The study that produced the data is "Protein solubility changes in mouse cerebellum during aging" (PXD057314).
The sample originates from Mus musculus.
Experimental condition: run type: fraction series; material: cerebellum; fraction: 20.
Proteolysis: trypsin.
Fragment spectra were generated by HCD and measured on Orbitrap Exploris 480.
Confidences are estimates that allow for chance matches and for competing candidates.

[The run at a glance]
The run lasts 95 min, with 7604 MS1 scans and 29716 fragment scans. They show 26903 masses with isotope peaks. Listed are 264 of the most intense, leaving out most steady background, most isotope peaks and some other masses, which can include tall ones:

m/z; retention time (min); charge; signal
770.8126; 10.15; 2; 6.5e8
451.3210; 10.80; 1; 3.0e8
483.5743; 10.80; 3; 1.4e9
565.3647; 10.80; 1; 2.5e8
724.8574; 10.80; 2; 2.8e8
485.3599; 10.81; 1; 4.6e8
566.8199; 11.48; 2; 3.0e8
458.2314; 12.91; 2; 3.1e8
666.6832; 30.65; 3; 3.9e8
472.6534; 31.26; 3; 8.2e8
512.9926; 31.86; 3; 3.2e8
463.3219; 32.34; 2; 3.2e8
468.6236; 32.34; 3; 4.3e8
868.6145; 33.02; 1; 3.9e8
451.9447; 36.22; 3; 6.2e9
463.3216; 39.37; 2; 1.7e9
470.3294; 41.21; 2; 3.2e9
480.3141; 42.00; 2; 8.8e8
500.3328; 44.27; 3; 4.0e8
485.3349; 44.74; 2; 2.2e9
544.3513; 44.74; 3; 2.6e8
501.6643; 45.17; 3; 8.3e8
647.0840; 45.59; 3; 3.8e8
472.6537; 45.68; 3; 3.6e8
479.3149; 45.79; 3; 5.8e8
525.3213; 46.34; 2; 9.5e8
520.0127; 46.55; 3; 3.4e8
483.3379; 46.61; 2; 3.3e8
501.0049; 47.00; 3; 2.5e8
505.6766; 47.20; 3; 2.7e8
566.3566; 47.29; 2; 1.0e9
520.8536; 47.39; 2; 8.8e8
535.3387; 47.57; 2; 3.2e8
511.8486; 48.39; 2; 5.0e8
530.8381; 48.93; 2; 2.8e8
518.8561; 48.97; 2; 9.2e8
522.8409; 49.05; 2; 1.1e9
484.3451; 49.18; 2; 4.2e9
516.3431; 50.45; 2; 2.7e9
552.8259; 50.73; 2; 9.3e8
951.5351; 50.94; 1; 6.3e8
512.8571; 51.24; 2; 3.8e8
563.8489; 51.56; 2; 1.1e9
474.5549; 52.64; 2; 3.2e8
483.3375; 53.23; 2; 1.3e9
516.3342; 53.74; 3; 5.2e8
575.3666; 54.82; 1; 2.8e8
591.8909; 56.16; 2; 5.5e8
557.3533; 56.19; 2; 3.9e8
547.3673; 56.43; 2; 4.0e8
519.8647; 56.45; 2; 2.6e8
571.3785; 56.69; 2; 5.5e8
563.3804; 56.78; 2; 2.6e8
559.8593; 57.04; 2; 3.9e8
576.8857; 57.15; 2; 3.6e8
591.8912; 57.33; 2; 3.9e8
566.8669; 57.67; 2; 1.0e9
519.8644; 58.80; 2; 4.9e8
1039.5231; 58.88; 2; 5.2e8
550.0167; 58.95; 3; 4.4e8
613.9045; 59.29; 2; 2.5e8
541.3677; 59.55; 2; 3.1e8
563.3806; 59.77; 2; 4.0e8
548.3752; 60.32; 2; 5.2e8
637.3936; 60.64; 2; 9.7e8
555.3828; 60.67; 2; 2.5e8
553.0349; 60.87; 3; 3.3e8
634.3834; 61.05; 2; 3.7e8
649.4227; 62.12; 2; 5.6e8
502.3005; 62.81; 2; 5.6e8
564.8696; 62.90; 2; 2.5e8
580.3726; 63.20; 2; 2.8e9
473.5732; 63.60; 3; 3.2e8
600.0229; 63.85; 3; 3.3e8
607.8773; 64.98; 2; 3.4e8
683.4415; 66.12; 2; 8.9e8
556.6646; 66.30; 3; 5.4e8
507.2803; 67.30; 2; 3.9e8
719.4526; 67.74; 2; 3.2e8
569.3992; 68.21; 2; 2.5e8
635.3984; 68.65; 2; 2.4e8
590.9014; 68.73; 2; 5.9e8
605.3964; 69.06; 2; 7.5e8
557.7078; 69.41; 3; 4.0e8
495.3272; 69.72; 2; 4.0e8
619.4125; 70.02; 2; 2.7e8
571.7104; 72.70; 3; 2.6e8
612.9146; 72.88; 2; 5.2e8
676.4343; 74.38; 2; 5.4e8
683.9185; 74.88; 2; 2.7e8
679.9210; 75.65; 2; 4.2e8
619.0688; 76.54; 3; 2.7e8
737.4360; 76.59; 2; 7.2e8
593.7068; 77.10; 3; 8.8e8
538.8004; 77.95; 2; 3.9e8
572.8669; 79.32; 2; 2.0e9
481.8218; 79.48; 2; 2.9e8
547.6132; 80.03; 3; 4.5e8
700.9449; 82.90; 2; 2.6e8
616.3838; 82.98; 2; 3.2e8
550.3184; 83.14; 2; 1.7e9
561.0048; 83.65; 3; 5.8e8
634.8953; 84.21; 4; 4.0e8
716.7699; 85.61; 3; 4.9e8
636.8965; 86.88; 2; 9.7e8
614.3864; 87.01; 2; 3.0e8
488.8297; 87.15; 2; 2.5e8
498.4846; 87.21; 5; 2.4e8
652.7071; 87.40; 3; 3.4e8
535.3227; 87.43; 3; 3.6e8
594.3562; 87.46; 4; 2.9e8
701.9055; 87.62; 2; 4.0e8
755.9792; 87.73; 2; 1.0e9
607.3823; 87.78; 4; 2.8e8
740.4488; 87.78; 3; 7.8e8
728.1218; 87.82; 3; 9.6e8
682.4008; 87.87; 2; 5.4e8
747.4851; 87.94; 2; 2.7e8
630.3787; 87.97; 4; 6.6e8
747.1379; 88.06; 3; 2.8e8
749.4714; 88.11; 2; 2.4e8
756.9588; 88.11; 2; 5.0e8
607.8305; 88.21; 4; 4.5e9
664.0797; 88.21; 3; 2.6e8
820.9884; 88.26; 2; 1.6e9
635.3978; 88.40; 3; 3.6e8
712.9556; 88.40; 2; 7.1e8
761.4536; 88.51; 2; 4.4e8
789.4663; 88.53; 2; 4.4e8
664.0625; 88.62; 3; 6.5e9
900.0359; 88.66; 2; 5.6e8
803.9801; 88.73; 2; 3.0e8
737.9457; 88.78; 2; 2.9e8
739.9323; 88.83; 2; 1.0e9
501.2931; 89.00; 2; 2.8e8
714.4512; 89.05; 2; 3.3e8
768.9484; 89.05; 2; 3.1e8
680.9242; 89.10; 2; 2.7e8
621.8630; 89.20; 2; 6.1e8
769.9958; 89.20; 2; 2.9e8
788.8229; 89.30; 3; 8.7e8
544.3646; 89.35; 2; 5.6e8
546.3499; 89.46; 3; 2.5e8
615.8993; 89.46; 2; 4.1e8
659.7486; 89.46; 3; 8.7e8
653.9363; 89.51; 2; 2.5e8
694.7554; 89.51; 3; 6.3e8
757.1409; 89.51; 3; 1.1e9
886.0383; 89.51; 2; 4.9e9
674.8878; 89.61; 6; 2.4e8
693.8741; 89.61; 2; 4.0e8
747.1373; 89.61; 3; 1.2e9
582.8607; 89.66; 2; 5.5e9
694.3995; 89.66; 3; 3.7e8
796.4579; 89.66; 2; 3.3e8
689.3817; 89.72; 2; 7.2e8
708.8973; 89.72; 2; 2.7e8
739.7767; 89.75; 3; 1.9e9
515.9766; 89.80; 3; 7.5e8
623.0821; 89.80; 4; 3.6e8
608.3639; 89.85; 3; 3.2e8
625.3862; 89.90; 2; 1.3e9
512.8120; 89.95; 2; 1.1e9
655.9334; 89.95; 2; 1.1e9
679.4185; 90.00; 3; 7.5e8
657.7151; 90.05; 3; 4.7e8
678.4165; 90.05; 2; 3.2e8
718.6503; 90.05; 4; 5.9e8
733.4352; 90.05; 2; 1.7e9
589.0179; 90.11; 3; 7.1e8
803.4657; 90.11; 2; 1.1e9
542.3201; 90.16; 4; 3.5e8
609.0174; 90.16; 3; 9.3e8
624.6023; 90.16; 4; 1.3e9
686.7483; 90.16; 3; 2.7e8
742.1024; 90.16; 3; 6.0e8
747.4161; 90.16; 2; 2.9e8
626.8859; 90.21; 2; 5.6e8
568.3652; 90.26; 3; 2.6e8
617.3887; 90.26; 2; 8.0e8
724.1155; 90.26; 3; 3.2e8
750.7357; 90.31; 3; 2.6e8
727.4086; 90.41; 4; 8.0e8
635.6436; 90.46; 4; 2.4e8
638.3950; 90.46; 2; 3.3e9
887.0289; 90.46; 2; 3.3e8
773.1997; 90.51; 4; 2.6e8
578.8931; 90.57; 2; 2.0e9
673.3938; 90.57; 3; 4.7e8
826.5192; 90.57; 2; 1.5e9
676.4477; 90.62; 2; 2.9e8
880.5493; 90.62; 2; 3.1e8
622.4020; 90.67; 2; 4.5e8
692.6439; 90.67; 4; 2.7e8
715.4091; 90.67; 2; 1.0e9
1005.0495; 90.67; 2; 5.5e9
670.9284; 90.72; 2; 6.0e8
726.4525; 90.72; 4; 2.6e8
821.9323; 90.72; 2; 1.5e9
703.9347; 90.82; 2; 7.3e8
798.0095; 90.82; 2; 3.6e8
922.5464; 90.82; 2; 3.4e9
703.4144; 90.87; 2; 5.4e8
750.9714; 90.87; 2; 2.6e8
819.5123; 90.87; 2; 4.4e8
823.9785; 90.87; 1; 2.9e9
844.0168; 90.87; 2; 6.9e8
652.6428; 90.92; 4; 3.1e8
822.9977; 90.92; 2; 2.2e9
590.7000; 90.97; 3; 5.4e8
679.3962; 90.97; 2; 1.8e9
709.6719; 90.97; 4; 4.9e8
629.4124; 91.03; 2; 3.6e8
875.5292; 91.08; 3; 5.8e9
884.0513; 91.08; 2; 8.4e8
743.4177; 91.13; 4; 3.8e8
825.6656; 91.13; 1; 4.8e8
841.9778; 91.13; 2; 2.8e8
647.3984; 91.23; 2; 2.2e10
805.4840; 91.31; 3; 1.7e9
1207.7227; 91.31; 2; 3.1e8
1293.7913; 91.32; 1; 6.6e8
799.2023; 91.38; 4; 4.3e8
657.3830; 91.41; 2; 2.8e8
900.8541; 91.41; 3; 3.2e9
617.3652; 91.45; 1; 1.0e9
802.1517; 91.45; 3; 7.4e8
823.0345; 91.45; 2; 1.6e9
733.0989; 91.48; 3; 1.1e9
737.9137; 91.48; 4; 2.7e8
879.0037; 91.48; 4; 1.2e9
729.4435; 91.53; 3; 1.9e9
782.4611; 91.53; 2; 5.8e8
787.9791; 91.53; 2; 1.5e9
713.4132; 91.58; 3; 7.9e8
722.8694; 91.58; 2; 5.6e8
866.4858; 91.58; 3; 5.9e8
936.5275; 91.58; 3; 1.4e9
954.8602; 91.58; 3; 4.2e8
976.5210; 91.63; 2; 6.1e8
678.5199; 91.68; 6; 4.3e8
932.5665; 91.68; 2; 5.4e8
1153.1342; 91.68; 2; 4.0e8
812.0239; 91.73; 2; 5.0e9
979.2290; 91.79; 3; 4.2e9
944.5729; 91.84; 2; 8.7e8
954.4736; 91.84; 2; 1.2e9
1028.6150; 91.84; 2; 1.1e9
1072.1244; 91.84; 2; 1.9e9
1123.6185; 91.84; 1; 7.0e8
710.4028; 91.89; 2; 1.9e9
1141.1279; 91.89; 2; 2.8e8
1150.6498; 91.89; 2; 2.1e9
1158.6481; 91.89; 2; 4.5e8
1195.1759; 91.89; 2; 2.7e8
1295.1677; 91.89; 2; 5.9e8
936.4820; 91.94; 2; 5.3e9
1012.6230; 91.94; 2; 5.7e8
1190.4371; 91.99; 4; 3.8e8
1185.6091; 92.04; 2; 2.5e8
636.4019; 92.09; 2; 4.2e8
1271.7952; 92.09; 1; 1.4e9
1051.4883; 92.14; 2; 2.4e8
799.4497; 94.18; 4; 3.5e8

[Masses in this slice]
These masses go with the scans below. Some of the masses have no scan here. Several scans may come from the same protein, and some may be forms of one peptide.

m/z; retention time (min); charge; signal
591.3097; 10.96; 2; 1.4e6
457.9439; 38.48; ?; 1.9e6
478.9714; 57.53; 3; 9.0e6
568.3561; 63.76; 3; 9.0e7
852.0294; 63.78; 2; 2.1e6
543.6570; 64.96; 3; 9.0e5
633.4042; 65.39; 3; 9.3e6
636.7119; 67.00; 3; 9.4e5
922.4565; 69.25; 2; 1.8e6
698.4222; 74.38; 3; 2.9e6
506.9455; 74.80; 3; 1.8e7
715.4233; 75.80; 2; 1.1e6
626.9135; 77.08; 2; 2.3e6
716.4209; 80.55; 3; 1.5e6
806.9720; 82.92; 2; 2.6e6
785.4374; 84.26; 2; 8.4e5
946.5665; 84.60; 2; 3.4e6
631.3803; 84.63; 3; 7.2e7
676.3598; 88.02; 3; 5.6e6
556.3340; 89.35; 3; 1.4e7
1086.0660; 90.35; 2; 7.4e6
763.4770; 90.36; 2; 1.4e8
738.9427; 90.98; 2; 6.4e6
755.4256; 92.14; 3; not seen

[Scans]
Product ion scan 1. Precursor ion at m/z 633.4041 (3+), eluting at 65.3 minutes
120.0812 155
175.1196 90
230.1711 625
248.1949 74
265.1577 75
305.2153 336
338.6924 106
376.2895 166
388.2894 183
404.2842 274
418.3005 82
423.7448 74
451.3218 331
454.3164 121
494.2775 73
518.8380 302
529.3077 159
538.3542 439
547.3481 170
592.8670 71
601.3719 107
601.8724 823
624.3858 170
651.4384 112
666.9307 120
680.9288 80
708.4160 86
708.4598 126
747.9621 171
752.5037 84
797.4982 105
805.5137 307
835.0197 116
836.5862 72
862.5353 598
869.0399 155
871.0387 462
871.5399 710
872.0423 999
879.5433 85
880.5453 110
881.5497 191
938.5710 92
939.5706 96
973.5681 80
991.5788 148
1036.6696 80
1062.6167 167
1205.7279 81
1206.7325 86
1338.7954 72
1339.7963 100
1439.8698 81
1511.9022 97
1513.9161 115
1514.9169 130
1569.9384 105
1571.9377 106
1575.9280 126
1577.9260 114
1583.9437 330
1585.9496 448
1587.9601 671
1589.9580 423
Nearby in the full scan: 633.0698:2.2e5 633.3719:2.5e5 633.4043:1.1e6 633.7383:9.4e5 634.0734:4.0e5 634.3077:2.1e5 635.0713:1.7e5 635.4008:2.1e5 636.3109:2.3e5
Annotated peaks: 305.22 [intact tag] | 376.29 [a1] | 404.28 [b1] | 451.32 [y1] | 454.32 [b3^2+] | 518.84 [b4^2+] | 538.35 [y2] | 547.35 [b5^2+] | 624.39 [b7^2+] | 651.44 [y3] | 680.93 [b8^2+] | 708.46 [y4] | 747.96 [y9^2+] | 805.51 [y5] | 836.59 [b2] | 862.54 [y6] | 973.57 [y7-H2O] | 991.58 [y7] | 1036.67 [b4] | 1062.62 [y8]
First choice: [TMTpro]-VK[TMTpro]AEGPGLSK[TMTpro] 0.99
Protein: Filamin-B (Flnb, Q80X90)

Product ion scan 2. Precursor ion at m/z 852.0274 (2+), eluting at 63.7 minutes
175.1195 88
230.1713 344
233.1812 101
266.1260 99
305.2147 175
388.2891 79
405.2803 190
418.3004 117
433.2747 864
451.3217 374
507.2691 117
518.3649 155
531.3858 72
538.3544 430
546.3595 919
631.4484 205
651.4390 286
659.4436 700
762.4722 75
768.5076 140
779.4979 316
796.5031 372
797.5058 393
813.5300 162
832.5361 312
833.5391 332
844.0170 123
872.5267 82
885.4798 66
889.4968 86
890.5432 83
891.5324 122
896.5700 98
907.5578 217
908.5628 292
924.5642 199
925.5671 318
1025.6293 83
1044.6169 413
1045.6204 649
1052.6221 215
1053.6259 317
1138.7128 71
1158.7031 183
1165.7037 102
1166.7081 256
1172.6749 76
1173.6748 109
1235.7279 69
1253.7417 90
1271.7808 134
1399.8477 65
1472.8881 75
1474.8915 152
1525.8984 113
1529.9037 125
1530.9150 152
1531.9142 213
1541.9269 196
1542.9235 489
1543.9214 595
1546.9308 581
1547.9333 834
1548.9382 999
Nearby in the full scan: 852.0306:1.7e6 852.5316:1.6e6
Annotated peaks: 305.21 [intact tag] | 405.28 [a1] | 433.27 [b1] | 451.32 [y1] | 507.27 [int. IHQQ] | 518.36 [a2] | 538.35 [y2] | 546.36 [b2] | 631.45 [a3] | 651.44 [y3] | 659.44 [b3] | 762.47 [y4-NH3] | 768.51 [a4] | 779.50 [y4] | 796.50 [b4] | 896.57 [a5] | 907.56 [y5] | 924.56 [b5] | 1044.62 [y6] | 1052.62 [b6] | 1165.70 [b7]
First choice: [TMTpro]-QLIHQQLSK[TMTpro] 0.99
Protein: Centrosomal protein of 76 kDa (Cep76, Q0VEJ0)

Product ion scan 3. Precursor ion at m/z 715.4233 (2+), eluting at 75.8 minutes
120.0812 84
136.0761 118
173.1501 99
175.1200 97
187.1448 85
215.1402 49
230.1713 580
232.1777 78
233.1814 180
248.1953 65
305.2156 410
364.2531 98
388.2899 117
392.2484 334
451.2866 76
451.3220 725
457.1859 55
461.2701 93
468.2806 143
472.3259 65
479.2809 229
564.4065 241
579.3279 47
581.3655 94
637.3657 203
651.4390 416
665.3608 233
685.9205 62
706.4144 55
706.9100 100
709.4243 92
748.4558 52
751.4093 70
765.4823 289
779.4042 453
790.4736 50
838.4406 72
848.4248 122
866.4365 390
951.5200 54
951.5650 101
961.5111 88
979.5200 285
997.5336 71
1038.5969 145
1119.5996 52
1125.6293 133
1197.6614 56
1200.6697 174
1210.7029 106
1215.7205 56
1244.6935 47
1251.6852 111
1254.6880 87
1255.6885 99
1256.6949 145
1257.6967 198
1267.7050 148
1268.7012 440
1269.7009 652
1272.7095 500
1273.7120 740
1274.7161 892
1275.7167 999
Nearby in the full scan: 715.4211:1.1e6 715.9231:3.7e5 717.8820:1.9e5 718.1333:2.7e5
Annotated peaks: 305.22 [intact tag] | 364.25 [a1] | 392.25 [b1] | 451.29 [a2] | 451.32 [y1] | 461.27 [b2-H2O] | 479.28 [b2] | 564.41 [y2] | 637.37 [a3] | 651.44 [y3] | 665.36 [b3] | 706.41 [precursor-H2O^2+] | 706.91 [precursor-NH3^2+] | 748.46 [y4-NH3] | 751.41 [a4] | 765.48 [y4] | 779.40 [b4] | 838.44 [a5] | 848.42 [b5-H2O] | 866.44 [b5] | 951.52 [a6] | 951.57 [y5] | 961.51 [b6-H2O] | 979.52 [b6] | 1038.60 [y6]
First choice: [TMTpro]-SSWNSLK[TMTpro] 0.99
Protein: Voltage-dependent T-type calcium channel subunit alpha (Cacna1i, E9Q7P2)

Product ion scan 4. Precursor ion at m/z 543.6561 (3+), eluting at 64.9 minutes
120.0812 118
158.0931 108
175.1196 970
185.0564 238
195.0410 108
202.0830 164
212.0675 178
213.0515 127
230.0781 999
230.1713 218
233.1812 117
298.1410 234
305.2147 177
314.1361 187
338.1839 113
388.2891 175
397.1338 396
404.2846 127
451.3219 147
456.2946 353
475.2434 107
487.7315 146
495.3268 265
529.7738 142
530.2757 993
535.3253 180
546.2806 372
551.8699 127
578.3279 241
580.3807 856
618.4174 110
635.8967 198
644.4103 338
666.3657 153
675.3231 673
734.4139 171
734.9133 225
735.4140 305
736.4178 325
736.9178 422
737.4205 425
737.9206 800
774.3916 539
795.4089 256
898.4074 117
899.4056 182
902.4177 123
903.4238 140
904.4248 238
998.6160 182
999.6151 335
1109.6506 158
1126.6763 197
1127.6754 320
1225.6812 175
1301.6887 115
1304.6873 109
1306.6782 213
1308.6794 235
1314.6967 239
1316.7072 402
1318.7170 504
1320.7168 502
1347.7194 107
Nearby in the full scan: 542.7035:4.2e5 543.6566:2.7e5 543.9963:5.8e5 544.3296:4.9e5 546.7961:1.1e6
Annotated peaks: 158.09 [y1-NH3] | 175.12 [y1] | 305.21 [intact tag] | 404.28 [b1] | 535.33 [b2] | 666.37 [b3] | 795.41 [b4] | 1225.68 [y7]
First choice: [TMTpro]-VMMEVQK[TMTpro]R 0.90
Protein: Mediator of RNA polymerase II transcription subunit 7 (Med7, Q9CZB6)

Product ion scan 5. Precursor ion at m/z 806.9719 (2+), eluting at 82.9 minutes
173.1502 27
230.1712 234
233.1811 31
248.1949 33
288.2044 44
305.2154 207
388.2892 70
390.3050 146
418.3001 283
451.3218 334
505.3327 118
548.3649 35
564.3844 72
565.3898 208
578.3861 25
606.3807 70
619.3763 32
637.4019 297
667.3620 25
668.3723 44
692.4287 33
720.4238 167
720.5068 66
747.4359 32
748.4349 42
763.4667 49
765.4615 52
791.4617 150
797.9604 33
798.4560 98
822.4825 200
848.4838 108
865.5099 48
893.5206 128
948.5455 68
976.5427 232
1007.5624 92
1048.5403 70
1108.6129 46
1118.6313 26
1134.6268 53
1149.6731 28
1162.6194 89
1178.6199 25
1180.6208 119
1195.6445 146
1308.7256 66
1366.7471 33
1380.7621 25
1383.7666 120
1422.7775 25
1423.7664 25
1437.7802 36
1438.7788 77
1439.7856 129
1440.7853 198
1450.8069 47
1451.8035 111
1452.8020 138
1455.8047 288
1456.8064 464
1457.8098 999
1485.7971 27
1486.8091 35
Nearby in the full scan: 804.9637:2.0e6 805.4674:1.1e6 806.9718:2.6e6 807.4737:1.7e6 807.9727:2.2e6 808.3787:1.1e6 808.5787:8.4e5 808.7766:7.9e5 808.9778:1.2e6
Annotated peaks: 305.22 [intact tag] | 390.31 [a1] | 418.30 [b1] | 451.32 [y1] | 505.33 [b2] | 578.39 [a3] | 606.38 [b3] | 637.40 [y2] | 692.43 [a4] | 720.42 [b4] | 748.43 [y3-NH3] | 763.47 [a5] | 765.46 [y3] | 791.46 [b5] | 797.96 [precursor-H2O^2+] | 798.46 [precursor-NH3^2+] | 822.48 [y4] | 848.48 [b6] | 893.52 [y5] | 948.55 [a7] | 976.54 [b7] | 1007.56 [y6] | 1108.61 [y7] | 1134.63 [a8] | 1162.62 [b8] | 1178.62 [y8-NH3] | 1195.64 [y8]
First choice: [TMTpro]-LSTNAGQWK[TMTpro] 0.99
Protein: Armadillo-like helical domain-containing protein 3 (Armh3, Q6PD19)

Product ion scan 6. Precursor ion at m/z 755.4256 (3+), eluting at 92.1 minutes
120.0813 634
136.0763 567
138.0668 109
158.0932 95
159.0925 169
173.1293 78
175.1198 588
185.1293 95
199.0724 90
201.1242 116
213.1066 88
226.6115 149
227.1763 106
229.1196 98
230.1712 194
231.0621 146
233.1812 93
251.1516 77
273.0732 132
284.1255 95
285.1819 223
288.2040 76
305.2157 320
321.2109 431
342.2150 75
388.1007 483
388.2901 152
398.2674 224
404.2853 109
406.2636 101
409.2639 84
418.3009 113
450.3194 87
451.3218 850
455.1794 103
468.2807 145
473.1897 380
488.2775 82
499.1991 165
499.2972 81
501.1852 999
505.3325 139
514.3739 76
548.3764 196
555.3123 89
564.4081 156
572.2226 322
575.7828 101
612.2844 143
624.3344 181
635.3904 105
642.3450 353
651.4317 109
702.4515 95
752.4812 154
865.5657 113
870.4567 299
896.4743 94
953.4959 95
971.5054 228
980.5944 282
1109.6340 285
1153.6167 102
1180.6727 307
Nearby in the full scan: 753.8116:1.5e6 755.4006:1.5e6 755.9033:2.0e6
Annotated peaks: 136.08 [imm(Y)] | 158.09 [y1-NH3] | 175.12 [y1] | 288.20 [y2] | 305.22 [intact tag] | 468.28 [b1] | 514.37 [y4] | 555.31 [b2] | 624.33 [b3-H2O] | 642.35 [b3] | 651.43 [y5] | 752.48 [y6] | 865.57 [y7] | 870.46 [b5] | 953.50 [b6-H2O] | 971.51 [b6] | 980.59 [y8] | 1109.63 [y9] | 1180.67 [y10]
First choice: [TMTpro]-YSSIDTLAEDLTHLLIR 0.99
Protein: Mitoguardin 1 (Miga1, Q4QQM5)

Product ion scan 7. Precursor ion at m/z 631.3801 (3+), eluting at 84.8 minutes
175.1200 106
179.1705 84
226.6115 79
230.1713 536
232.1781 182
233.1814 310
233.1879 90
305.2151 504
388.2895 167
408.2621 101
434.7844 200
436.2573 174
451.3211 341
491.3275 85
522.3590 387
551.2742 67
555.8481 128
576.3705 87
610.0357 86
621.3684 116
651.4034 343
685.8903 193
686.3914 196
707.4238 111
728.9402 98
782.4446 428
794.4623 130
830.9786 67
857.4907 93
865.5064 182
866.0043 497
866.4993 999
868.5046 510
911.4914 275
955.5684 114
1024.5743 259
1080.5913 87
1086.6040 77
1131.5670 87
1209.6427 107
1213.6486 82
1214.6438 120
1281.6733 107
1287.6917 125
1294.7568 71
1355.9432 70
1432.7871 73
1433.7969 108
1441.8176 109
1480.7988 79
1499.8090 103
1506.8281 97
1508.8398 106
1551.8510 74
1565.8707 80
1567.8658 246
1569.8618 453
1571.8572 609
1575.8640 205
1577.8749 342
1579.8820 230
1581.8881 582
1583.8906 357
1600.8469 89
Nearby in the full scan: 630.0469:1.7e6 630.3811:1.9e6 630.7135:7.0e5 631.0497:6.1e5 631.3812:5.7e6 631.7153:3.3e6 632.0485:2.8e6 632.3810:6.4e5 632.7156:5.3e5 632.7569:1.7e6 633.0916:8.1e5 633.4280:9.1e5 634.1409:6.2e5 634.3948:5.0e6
Annotated peaks: 305.22 [intact tag] | 408.26 [a1] | 434.78 [b2^2+] | 436.26 [b1] | 451.32 [y1] | 491.33 [b3^2+] | 522.36 [y2] | 555.85 [b4^2+] | 621.37 [b5^2+] | 651.40 [y3] | 685.89 [b6^2+] | 686.39 [b6^2+ isotope] | 728.94 [y7^2+] | 782.44 [y4] | 911.49 [y5] | 1024.57 [y6] | 1441.82 [b7]
First choice: [TMTpro]-MK[TMTpro]LEMEAK[TMTpro] 0.99
Protein: Unconventional myosin-VI (Myo6, Q64331)

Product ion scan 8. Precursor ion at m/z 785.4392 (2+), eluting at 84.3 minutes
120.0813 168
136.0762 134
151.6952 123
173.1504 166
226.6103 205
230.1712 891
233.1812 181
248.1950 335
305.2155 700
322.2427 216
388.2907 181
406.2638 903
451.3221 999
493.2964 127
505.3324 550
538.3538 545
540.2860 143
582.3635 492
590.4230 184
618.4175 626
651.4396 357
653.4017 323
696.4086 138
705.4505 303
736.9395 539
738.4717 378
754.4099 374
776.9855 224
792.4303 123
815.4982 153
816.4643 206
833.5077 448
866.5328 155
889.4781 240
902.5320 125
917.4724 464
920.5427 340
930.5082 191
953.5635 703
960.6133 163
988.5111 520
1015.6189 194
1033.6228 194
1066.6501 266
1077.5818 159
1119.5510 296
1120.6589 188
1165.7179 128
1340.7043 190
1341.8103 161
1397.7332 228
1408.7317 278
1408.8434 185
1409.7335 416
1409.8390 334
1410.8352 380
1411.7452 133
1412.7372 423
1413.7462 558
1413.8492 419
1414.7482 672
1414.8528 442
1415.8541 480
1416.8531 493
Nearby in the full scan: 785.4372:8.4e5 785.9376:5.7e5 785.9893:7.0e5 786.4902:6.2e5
Annotated peaks: 120.08 [imm(F)] | 136.08 [imm(Y)] | 305.22 [intact tag] | 406.26 [b1] | 451.32 [y1] | 493.30 [b2] | 582.36 [y2] | 653.40 [y3] | 754.41 [b4] | 816.46 [y4] | 889.48 [a5] | 917.47 [b5] | 930.51 [y5] | 988.51 [b6] | 1077.58 [y6] | 1119.55 [b7]
First choice: [TMTpro]-TSFNYAMK[TMTpro] 0.99
Protein: NAD(P)H dehydrogenase [quinone] 1 (Nqo1, Q64669)

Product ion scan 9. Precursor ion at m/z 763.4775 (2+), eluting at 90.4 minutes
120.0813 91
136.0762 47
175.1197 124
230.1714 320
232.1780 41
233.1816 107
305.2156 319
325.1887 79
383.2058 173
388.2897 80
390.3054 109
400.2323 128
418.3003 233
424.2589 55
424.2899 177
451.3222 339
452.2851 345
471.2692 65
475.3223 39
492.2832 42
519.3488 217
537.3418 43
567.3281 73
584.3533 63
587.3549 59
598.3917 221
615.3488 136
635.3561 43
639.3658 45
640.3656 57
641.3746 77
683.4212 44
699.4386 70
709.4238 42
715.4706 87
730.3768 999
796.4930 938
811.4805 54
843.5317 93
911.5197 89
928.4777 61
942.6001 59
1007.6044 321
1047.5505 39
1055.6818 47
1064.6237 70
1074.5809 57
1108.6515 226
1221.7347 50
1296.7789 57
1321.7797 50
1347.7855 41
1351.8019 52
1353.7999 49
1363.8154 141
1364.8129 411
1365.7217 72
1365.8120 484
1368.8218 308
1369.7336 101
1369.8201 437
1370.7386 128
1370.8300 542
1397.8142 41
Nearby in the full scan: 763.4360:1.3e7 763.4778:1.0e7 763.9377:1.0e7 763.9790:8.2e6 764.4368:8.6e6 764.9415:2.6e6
Annotated peaks: 175.12 [y1] | 305.22 [intact tag] | 325.19 [int. PVQ] | 383.21 [y3-NH3] | 390.31 [a1] | 400.23 [y3] | 418.30 [b1] | 424.26 [int. PVQV] | 471.27 [y4] | 519.35 [b2] | 537.34 [int. PVQVL] | 567.33 [y5-NH3] | 584.35 [y5] | 598.39 [b3-H2O] | 683.42 [y6] | 715.47 [b4] | 811.48 [y7] | 843.53 [b5] | 942.60 [b6] | 1007.60 [y9] | 1055.68 [b7] | 1108.65 [y10]
First choice: [TMTpro]-LTPVQVLAPQR 0.99
Protein: Leucine-rich repeat LGI family member 4 (Lgi4, Q8K1S1)

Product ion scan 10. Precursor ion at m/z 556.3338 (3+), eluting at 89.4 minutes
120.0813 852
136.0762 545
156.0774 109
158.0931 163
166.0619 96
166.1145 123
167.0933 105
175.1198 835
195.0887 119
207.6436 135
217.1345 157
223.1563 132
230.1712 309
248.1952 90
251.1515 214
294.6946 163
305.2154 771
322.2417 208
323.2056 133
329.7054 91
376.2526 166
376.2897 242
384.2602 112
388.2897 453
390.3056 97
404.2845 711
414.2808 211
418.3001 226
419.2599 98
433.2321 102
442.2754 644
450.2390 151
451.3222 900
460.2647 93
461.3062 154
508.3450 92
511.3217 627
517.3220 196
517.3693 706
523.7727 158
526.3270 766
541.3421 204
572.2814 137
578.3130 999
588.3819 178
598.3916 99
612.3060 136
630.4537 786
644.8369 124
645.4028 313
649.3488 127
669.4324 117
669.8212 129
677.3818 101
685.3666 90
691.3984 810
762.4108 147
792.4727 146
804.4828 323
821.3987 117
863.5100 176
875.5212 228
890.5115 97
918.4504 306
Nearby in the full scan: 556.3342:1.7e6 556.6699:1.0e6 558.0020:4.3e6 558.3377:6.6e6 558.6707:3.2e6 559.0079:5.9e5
Annotated peaks: 120.08 [imm(F)] | 294.69 [y2^2+] | 305.22 [intact tag] | 323.21 [y3^2+] | 376.25 [b1] | 451.32 [y1] | 578.31 [b3] | 588.38 [y2] | 645.40 [y3] | 691.40 [b4] | 792.47 [y4] | 804.48 [b5] | 863.51 [y5] | 875.52 [b6]
First choice: [TMTpro]-ASDILAFGHK[TMTpro] 0.99
Protein: Transient receptor potential cation channel subfamily M member 3 (Trpm3, J9SQF3)

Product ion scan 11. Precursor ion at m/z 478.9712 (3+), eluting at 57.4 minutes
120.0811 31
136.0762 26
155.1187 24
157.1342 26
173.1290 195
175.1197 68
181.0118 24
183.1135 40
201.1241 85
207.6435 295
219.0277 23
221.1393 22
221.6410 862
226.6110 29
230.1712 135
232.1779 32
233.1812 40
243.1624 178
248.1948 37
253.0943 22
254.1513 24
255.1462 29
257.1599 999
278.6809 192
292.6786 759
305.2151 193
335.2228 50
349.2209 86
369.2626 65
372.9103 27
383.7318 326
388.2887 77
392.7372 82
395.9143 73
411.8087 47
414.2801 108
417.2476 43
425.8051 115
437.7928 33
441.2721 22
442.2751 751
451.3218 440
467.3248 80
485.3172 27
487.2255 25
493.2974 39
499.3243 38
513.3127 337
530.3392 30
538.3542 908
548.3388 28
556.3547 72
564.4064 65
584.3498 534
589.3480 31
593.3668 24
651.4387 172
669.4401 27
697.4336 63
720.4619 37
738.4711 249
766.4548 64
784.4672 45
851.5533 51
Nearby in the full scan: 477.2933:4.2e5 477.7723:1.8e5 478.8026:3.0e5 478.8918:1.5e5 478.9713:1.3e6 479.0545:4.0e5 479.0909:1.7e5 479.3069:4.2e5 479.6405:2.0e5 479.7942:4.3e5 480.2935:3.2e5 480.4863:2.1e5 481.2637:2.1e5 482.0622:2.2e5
Annotated peaks: 173.13 [int. LS-CO] | 183.11 [int. LS-H2O] | 201.12 [int. LS] | 221.64 [b1^2+] | 257.16 [b2^2+] | 292.68 [b3^2+] | 305.22 [intact tag] | 349.22 [b4^2+] | 383.73 [b5-H2O^2+] | 392.74 [b5^2+] | 414.28 [a1] | 442.28 [b1] | 451.32 [y1] | 485.32 [a2] | 513.31 [b2] | 538.35 [y2] | 556.35 [a3] | 584.35 [b3] | 651.44 [y3] | 669.44 [a4] | 697.43 [b4] | 720.46 [y4-H2O] | 738.47 [y4] | 766.45 [b5-H2O] | 784.47 [b5] | 851.55 [y5]
First choice: [TMTpro]-HAALSLSK[TMTpro] 0.99
Protein: Integrin-linked kinase-associated serine/threonine phosphatase 2C (Ilkap, Q8R0F6)

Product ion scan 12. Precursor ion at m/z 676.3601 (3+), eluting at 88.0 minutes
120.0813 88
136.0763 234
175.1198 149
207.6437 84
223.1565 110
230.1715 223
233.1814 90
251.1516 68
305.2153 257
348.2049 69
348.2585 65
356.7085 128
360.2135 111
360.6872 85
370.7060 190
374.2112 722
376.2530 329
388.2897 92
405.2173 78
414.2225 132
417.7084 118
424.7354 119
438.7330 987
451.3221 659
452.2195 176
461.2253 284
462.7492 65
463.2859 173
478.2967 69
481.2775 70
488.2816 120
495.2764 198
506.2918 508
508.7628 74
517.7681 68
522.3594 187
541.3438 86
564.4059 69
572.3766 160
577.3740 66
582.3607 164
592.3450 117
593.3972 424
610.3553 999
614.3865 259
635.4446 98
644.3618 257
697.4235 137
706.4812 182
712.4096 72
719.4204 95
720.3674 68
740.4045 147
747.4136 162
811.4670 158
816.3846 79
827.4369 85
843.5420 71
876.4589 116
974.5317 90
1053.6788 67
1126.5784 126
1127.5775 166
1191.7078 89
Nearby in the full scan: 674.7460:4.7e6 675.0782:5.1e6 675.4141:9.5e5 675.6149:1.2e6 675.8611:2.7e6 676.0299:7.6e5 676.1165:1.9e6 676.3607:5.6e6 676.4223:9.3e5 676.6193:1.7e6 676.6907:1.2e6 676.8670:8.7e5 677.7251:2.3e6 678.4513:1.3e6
Annotated peaks: 120.08 [imm(F)] | 136.08 [imm(Y)] | 305.22 [intact tag] | 348.26 [a1] | 374.21 [b4^2+] | 376.25 [b1] | 438.73 [b5^2+] | 451.32 [y1] | 463.29 [b2] | 495.28 [b6^2+] | 582.36 [a3] | 592.35 [b3-H2O] | 610.36 [b3] | 614.39 [y2] | 697.42 [y3-CH4SO] | 719.42 [a4] | 747.41 [b4] | 811.47 [y4-CH4SO] | 876.46 [b5] | 974.53 [y5-CH4SO]
First choice: [TMTpro]-ASFHELYNM[Oxidation]YK[TMTpro] 0.99
Protein: Unconventional myosin-VI (Myo6, Q64331)

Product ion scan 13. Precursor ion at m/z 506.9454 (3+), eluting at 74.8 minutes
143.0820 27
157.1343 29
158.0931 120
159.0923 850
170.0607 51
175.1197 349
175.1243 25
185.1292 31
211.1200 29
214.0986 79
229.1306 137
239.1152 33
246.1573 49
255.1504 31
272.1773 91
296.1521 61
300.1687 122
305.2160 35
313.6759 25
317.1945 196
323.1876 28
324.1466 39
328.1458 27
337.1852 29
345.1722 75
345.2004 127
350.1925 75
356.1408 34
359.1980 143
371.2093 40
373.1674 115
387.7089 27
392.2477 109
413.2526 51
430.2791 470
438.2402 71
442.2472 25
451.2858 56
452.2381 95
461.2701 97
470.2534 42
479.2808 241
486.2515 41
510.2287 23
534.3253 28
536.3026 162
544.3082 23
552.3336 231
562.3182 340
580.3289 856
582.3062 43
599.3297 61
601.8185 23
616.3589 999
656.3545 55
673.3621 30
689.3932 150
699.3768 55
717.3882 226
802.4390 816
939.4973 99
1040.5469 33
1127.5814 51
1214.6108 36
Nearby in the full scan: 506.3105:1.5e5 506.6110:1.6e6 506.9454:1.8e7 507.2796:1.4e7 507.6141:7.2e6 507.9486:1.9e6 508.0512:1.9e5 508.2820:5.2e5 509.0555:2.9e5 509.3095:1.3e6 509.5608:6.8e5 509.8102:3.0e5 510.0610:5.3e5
Annotated peaks: 143.08 [int. AA] | 157.13 [int. LA-CO] | 158.09 [y1-NH3] | 159.09 [imm(W)] | 175.12 [y1] | 185.13 [int. LA] | 211.12 [int. TH-CO] | 229.13 [y2-NH3] | 239.12 [int. TH] | 246.16 [y2] | 296.15 [int. HW-CO] | 300.17 [y3-NH3] | 305.22 [intact tag] | 317.19 [y3] | 324.15 [int. HW] | 345.17 [int. WW-CO] | 350.19 [b4-H2O^2+] | 359.20 [b4^2+] | 371.21 [int. WLA] | 373.17 [int. WW] | 392.25 [b1] | 413.25 [y4-NH3] | 430.28 [y4] | 442.25 [int. WLAA] | 451.29 [a2] | 452.24 [b5^2+] | 461.27 [b2-H2O] | 470.25 [y7^2+] | 479.28 [b2] | 486.25 [int. WWL] | 510.23 [int. HWW] | 552.33 [a3] | 562.32 [b3-H2O] | 580.33 [b3] | 599.33 [y5-NH3] | 601.82 [b7^2+] | 616.36 [y5] | 689.39 [a4] | 699.38 [b4-H2O] | 717.39 [b4] | 802.44 [y6] | 939.50 [y7] | 1040.55 [y8] | 1127.58 [y9]
First choice: [TMTpro]-SSTHWWLAAR 0.99
Protein: NCK-interacting protein with SH3 domain (Nckipsd, Q9ESJ4)

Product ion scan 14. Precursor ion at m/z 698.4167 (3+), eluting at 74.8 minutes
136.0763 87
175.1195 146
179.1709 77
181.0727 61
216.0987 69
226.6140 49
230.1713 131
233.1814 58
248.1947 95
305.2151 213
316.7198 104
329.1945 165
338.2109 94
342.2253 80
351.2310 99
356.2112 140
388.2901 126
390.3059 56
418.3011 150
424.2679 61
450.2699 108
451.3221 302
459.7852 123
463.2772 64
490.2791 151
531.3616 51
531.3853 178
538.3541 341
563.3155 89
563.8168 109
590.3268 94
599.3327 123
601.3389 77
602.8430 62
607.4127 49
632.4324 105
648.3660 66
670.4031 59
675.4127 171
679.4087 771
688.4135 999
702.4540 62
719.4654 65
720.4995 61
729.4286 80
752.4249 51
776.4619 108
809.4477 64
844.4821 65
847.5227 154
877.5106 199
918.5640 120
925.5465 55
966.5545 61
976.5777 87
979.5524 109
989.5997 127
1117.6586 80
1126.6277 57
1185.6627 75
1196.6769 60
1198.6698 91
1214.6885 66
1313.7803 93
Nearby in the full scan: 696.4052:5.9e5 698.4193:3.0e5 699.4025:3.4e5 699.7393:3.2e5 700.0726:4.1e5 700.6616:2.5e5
Annotated peaks: 305.22 [intact tag] | 338.21 [y3^2+] | 390.31 [a1] | 418.30 [b1] | 451.32 [y1] | 531.39 [b2] | 538.35 [y2] | 632.43 [b3] | 675.41 [y3] | 719.47 [b4] | 776.46 [y4] | 847.52 [b5] | 877.51 [y5] | 918.56 [b6] | 976.58 [y6] | 989.60 [b7] | 1117.66 [b8]
First choice: [TMTpro]-LITSQAAQVTTHSK[TMTpro] 0.99
Protein: Microtubule-associated tumor suppressor 1 homolog (Mtus1, Q5HZI1)

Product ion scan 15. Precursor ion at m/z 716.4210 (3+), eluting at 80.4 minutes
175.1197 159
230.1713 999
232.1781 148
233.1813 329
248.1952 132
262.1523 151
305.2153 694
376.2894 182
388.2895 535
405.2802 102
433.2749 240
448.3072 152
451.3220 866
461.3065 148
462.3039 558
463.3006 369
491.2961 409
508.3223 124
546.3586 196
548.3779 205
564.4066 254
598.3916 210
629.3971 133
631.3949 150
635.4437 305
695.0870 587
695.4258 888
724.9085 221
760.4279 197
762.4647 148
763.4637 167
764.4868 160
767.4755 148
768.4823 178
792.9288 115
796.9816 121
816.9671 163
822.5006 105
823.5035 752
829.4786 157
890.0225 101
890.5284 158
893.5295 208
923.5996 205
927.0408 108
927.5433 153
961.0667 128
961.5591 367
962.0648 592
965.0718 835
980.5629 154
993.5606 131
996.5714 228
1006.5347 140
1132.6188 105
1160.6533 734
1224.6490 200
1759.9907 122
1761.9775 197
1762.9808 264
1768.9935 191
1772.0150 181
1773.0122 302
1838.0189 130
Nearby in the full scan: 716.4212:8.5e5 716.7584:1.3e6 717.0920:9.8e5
Annotated peaks: 305.22 [intact tag] | 451.32 [y1] | 462.30 [b2^2+] | 463.30 [a1] | 491.30 [b1] | 564.41 [y2] | 635.44 [y3] | 695.09 [precursor-CH4SO^3+] | 695.43 [precursor-CH4SO^3+ isotope] | 764.49 [y4] | 893.53 [y5] | 923.60 [b2] | 980.56 [y6] | 1160.65 [y8-CH4SO] | 1224.65 [y8]
First choice: [TMTpro]-WK[TMTpro]PM[Oxidation]SEEAIK[TMTpro] 0.99
Protein: Centrosomal protein of 76 kDa (Cep76, Q0VEJ0)

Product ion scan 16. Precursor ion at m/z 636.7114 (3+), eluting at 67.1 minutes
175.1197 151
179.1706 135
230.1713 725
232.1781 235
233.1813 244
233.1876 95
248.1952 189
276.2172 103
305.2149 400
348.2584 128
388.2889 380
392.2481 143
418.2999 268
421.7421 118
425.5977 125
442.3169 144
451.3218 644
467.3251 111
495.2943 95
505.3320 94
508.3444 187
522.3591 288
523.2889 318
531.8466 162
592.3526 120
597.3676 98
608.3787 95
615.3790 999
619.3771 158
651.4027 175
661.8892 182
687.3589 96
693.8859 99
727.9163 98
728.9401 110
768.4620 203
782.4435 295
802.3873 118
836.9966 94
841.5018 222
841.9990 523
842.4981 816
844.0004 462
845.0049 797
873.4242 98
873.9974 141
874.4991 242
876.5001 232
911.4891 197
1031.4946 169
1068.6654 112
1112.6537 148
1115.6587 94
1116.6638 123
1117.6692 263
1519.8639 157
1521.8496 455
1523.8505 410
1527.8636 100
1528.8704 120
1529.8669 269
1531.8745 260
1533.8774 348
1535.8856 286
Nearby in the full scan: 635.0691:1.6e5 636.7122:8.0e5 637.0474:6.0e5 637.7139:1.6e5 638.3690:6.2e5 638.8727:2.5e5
Compared with scan 7, this peptide measures about 15.99 Da heavier. Recurring here: that scan's y1, y2, y3, y4, y5 and y7^2+. Moved by the same mass, divided by the ion's charge: scan 7's b6^2+ to 693.89.
Annotated peaks: 305.21 [intact tag] | 451.32 [y1] | 505.33 [y2-NH3] | 522.36 [y2] | 615.38 [precursor-CH4SO^3+] | 651.40 [y3] | 693.89 [b6^2+] | 728.94 [y7^2+] | 782.44 [y4] | 911.49 [y5]
First choice: [TMTpro]-M[Oxidation]K[TMTpro]LEMEAK[TMTpro] 0.90
Protein: Unconventional myosin-VI (Myo6, Q64331)

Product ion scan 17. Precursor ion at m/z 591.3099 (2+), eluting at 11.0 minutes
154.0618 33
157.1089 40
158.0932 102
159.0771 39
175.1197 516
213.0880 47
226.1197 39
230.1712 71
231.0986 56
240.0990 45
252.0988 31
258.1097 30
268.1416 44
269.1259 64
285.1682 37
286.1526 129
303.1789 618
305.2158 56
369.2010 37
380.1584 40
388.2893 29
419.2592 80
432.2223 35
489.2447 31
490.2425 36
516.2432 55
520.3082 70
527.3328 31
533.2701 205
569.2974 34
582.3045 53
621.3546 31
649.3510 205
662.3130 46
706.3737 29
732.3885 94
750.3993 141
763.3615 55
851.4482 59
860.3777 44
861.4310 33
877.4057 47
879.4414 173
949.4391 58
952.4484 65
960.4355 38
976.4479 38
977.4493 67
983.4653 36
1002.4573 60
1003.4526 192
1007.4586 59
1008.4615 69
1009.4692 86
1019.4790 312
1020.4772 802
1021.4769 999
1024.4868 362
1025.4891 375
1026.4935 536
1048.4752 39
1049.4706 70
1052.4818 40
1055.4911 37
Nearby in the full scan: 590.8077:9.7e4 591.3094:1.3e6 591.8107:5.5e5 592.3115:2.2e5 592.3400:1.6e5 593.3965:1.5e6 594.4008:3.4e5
Annotated peaks: 157.11 [y1-H2O] | 158.09 [y1-NH3] | 175.12 [y1] | 285.17 [y2-H2O] | 286.15 [y2-NH3] | 303.18 [y2] | 305.22 [intact tag] | 419.26 [b1] | 432.22 [y3] | 516.24 [y4-NH3] | 520.31 [b2] | 533.27 [y4] | 582.30 [precursor-H2O^2+] | 621.35 [a3] | 649.35 [b3] | 662.31 [y5] | 732.39 [b4-H2O] | 750.40 [b4] | 763.36 [y6] | 851.45 [a5] | 861.43 [b5-H2O] | 879.44 [b5]
First choice: [TMTpro]-NTETEQR 0.99
Protein: Unconventional myosin-VI (Myo6, Q64331)

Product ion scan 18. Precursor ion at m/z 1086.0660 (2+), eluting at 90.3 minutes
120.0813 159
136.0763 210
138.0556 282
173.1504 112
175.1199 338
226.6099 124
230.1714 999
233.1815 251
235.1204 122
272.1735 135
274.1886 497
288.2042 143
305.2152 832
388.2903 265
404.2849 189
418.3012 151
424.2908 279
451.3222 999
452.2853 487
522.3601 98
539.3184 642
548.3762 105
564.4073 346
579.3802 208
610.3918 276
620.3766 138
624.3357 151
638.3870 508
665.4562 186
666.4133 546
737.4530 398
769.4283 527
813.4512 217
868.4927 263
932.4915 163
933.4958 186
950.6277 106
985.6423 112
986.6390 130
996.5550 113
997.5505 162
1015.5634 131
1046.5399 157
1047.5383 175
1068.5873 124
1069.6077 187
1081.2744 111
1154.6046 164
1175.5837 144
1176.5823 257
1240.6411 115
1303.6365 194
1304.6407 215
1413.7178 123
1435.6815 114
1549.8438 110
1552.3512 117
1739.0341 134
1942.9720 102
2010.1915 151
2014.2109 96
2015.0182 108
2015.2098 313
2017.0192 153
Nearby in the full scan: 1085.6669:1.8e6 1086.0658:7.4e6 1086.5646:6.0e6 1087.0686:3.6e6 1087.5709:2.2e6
Annotated peaks: 120.08 [imm(F)] | 136.08 [imm(Y)] | 305.22 [intact tag] | 424.29 [a1] | 451.32 [y1] | 452.29 [b1] | 539.32 [b2] | 579.38 [y2] | 610.39 [a3] | 620.38 [b3-H2O] | 638.39 [b3] | 666.41 [y3] | 737.45 [y4] | 769.43 [b4] | 868.49 [y5] | 932.49 [b5] | 933.50 [b5 isotope] | 996.56 [y6] | 1046.54 [b6] | 1047.54 [b6 isotope] | 1175.58 [b7] | 1303.64 [b8] | 1304.64 [b8 isotope]
First choice: [TMTpro]-FSVMYNEQMASQK[TMTpro] 0.99
Protein: UbiE1 (Tmt1a, Q1XG79)

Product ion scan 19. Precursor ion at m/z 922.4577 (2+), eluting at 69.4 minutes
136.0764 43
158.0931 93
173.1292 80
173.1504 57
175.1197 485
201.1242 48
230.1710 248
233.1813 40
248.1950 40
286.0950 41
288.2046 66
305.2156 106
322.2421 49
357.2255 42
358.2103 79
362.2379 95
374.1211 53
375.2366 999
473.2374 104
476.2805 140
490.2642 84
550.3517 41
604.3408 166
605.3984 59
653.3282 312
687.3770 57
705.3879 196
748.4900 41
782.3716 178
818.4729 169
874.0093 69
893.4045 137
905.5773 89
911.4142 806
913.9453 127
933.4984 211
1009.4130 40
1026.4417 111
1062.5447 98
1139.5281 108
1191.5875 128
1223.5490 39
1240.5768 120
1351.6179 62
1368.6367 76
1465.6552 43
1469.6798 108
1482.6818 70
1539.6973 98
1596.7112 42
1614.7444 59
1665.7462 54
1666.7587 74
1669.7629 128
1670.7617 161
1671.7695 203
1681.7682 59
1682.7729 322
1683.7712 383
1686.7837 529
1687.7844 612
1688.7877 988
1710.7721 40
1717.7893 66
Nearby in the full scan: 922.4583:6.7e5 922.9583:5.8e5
Annotated peaks: 136.08 [imm(Y)] | 158.09 [y1-NH3] | 173.13 [int. SI-CO] | 175.12 [y1] | 201.12 [int. SI] | 288.20 [y2] | 305.22 [intact tag] | 357.23 [y3-H2O] | 358.21 [y3-NH3] | 362.24 [b1] | 374.12 [int. DEE] | 375.24 [y3] | 473.24 [y4-NH3] | 476.28 [b2] | 490.26 [y4] | 604.34 [b3] | 653.33 [y5] | 687.38 [b4-H2O] | 705.39 [b4] | 782.37 [y6] | 818.47 [b5] | 893.40 [y7-H2O] | 911.41 [y7] | 913.95 [precursor-NH3^2+] | 933.50 [b6] | 1009.41 [y8-NH3] | 1026.44 [y8] | 1062.54 [b7] | 1139.53 [y9] | 1191.59 [b8] | 1223.55 [y10-NH3] | 1240.58 [y10] | 1351.62 [y11-NH3] | 1368.64 [y11] | 1465.66 [y12-NH3] | 1469.68 [b10] | 1482.68 [y12] | 1539.70 [b11-NH3]
First choice: [TMTpro]-GNQTIDEEYDSIR 0.99
Protein: Proton myo-inositol cotransporter (Slc2a13, Q3UHK1)

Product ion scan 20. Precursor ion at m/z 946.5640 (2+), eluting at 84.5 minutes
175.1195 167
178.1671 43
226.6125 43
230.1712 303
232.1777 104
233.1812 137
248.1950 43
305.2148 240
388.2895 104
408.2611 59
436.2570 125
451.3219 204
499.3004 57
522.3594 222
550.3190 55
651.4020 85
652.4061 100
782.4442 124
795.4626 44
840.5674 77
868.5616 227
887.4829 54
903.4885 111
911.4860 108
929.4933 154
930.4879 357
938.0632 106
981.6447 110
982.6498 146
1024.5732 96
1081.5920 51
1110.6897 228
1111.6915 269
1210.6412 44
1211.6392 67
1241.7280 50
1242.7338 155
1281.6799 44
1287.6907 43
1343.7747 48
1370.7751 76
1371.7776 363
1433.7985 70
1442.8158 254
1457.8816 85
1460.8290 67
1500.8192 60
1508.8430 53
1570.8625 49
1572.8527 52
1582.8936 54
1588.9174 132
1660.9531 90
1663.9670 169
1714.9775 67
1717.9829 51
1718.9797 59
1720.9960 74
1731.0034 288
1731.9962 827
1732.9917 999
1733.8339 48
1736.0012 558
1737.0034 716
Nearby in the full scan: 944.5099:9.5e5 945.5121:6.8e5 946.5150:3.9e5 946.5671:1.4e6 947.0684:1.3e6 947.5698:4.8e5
Same neutral mass as scan 7, at another charge and at about the same time. Recurring here: that scan's b1, y1, y2, y3, y4, y5 and y6.
Annotated peaks: 305.21 [intact tag] | 408.26 [a1] | 436.26 [b1] | 451.32 [y1] | 522.36 [y2] | 651.40 [y3] | 782.44 [y4] | 840.57 [a2] | 868.56 [b2] | 911.49 [y5] | 981.64 [b3] | 1024.57 [y6] | 1110.69 [b4] | 1111.69 [b4 isotope] | 1241.73 [b5] | 1370.78 [b6]
First choice: [TMTpro]-MK[TMTpro]LEMEAK[TMTpro] 0.99
Protein: Unconventional myosin-VI (Myo6, Q64331)

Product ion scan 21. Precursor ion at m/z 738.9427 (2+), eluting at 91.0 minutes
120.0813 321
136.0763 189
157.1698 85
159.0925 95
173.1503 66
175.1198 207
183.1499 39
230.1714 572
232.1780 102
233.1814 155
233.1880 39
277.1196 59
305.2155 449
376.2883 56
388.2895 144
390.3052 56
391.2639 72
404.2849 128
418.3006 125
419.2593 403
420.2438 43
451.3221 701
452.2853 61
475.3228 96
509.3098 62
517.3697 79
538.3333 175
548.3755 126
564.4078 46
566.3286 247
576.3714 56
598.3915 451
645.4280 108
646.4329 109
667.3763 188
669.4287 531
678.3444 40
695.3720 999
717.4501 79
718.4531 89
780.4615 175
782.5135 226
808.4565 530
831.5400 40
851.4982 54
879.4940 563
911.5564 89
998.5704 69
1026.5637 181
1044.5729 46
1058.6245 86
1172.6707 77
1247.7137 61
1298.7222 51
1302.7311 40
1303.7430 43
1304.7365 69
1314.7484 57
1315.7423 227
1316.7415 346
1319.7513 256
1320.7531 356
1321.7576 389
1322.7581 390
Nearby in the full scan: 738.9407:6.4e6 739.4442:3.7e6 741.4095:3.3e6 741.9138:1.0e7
Annotated peaks: 120.08 [imm(F)] | 277.12 [int. FE] | 305.22 [intact tag] | 391.26 [a1] | 419.26 [b1] | 451.32 [y1] | 538.33 [a2] | 566.33 [b2] | 598.39 [y2] | 667.38 [a3] | 669.43 [y3] | 678.34 [b3-NH3] | 695.37 [b3] | 780.46 [a4] | 782.51 [y4] | 808.46 [b4] | 851.50 [a5] | 879.49 [b5] | 911.56 [y5] | 998.57 [a6] | 1026.56 [b6] | 1058.62 [y6]
First choice: [TMTpro]-NFEIAFK[TMTpro] 0.99
Protein: Calcium uptake protein 1, mitochondrial (Micu1, Q8VCX5)

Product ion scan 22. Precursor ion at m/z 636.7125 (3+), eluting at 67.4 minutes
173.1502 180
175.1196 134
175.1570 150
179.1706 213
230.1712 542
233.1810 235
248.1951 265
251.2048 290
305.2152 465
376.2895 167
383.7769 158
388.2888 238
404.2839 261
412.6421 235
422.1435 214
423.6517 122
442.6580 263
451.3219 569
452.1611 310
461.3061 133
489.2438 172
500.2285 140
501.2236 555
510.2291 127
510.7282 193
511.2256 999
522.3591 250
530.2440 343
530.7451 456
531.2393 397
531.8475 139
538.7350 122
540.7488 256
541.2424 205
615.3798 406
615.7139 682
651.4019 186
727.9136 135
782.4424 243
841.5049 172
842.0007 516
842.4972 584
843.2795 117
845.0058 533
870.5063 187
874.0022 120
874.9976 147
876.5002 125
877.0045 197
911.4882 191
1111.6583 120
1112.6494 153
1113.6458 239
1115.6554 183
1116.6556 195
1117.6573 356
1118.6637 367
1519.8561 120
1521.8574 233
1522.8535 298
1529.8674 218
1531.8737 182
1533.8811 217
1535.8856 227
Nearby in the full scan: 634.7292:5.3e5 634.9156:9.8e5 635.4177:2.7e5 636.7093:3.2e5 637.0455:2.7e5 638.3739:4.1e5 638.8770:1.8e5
The same precursor as scan 16 and at about the same time. The peaks in common include that scan's y1, y2, y3, y4 and y5.
Annotated peaks: 305.22 [intact tag] | 451.32 [y1] | 522.36 [y2] | 615.38 [precursor-CH4SO^3+] | 615.71 [precursor-CH4SO^3+ isotope] | 651.40 [y3] | 782.44 [y4] | 911.49 [y5]
First choice: [TMTpro]-M[Oxidation]K[TMTpro]LEMEAK[TMTpro] 0.90
Protein: Unconventional myosin-VI (Myo6, Q64331)

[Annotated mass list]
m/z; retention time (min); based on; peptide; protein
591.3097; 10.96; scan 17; [TMTpro]-NTETEQR; Myo6
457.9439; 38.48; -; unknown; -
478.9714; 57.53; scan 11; [TMTpro]-HAALSLSK[TMTpro]; Ilkap
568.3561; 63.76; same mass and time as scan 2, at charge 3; [TMTpro]-QLIHQQLSK[TMTpro]; Cep76
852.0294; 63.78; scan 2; [TMTpro]-QLIHQQLSK[TMTpro]; Cep76
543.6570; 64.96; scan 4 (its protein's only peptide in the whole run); [TMTpro]-VMMEVQK[TMTpro]R; Med7 (rests on one peptide)
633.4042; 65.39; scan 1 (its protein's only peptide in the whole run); [TMTpro]-VK[TMTpro]AEGPGLSK[TMTpro]; Flnb (rests on one peptide)
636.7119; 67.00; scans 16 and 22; [TMTpro]-M[Oxidation]K[TMTpro]LEMEAK[TMTpro]; Myo6
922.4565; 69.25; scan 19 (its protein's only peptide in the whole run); [TMTpro]-GNQTIDEEYDSIR; Slc2a13 (rests on one peptide)
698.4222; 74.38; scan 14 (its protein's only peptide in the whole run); [TMTpro]-LITSQAAQVTTHSK[TMTpro]; Mtus1 (rests on one peptide)
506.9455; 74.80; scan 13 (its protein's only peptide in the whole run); [TMTpro]-SSTHWWLAAR; Nckipsd (rests on one peptide)
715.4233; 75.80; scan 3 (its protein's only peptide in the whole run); [TMTpro]-SSWNSLK[TMTpro]; Cacna1i (rests on one peptide)
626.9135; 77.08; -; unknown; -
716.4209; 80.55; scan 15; [TMTpro]-WK[TMTpro]PM[Oxidation]SEEAIK[TMTpro]; Cep76
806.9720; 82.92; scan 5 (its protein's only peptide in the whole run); [TMTpro]-LSTNAGQWK[TMTpro]; Armh3 (rests on one peptide)
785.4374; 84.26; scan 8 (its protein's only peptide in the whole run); [TMTpro]-TSFNYAMK[TMTpro]; Nqo1 (rests on one peptide)
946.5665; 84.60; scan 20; [TMTpro]-MK[TMTpro]LEMEAK[TMTpro]; Myo6
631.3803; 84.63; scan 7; [TMTpro]-MK[TMTpro]LEMEAK[TMTpro]; Myo6
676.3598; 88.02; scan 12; [TMTpro]-ASFHELYNM[Oxidation]YK[TMTpro]; Myo6
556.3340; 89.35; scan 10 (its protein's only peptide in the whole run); [TMTpro]-ASDILAFGHK[TMTpro]; Trpm3 (rests on one peptide)
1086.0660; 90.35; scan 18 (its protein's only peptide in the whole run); [TMTpro]-FSVMYNEQMASQK[TMTpro]; Tmt1a (rests on one peptide)
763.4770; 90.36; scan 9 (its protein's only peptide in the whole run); [TMTpro]-LTPVQVLAPQR; Lgi4 (rests on one peptide)
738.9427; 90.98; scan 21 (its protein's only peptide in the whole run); [TMTpro]-NFEIAFK[TMTpro]; Micu1 (rests on one peptide)
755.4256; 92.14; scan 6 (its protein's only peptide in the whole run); [TMTpro]-YSSIDTLAEDLTHLLIR; Miga1 (rests on one peptide)

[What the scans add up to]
- Scans 2 and 15: 2 peptides of Centrosomal protein of 76 kDa (Cep76, Q0VEJ0). These scans cover residues 13-21 and 488-497 of its 659 residues.
- Scans 7, 12, 16, 17, 20 and 22: 3 peptides of Unconventional myosin-VI (Myo6, Q64331). These scans cover residues 709-719, 956-963 and 1100-1106 of its 1262 residues.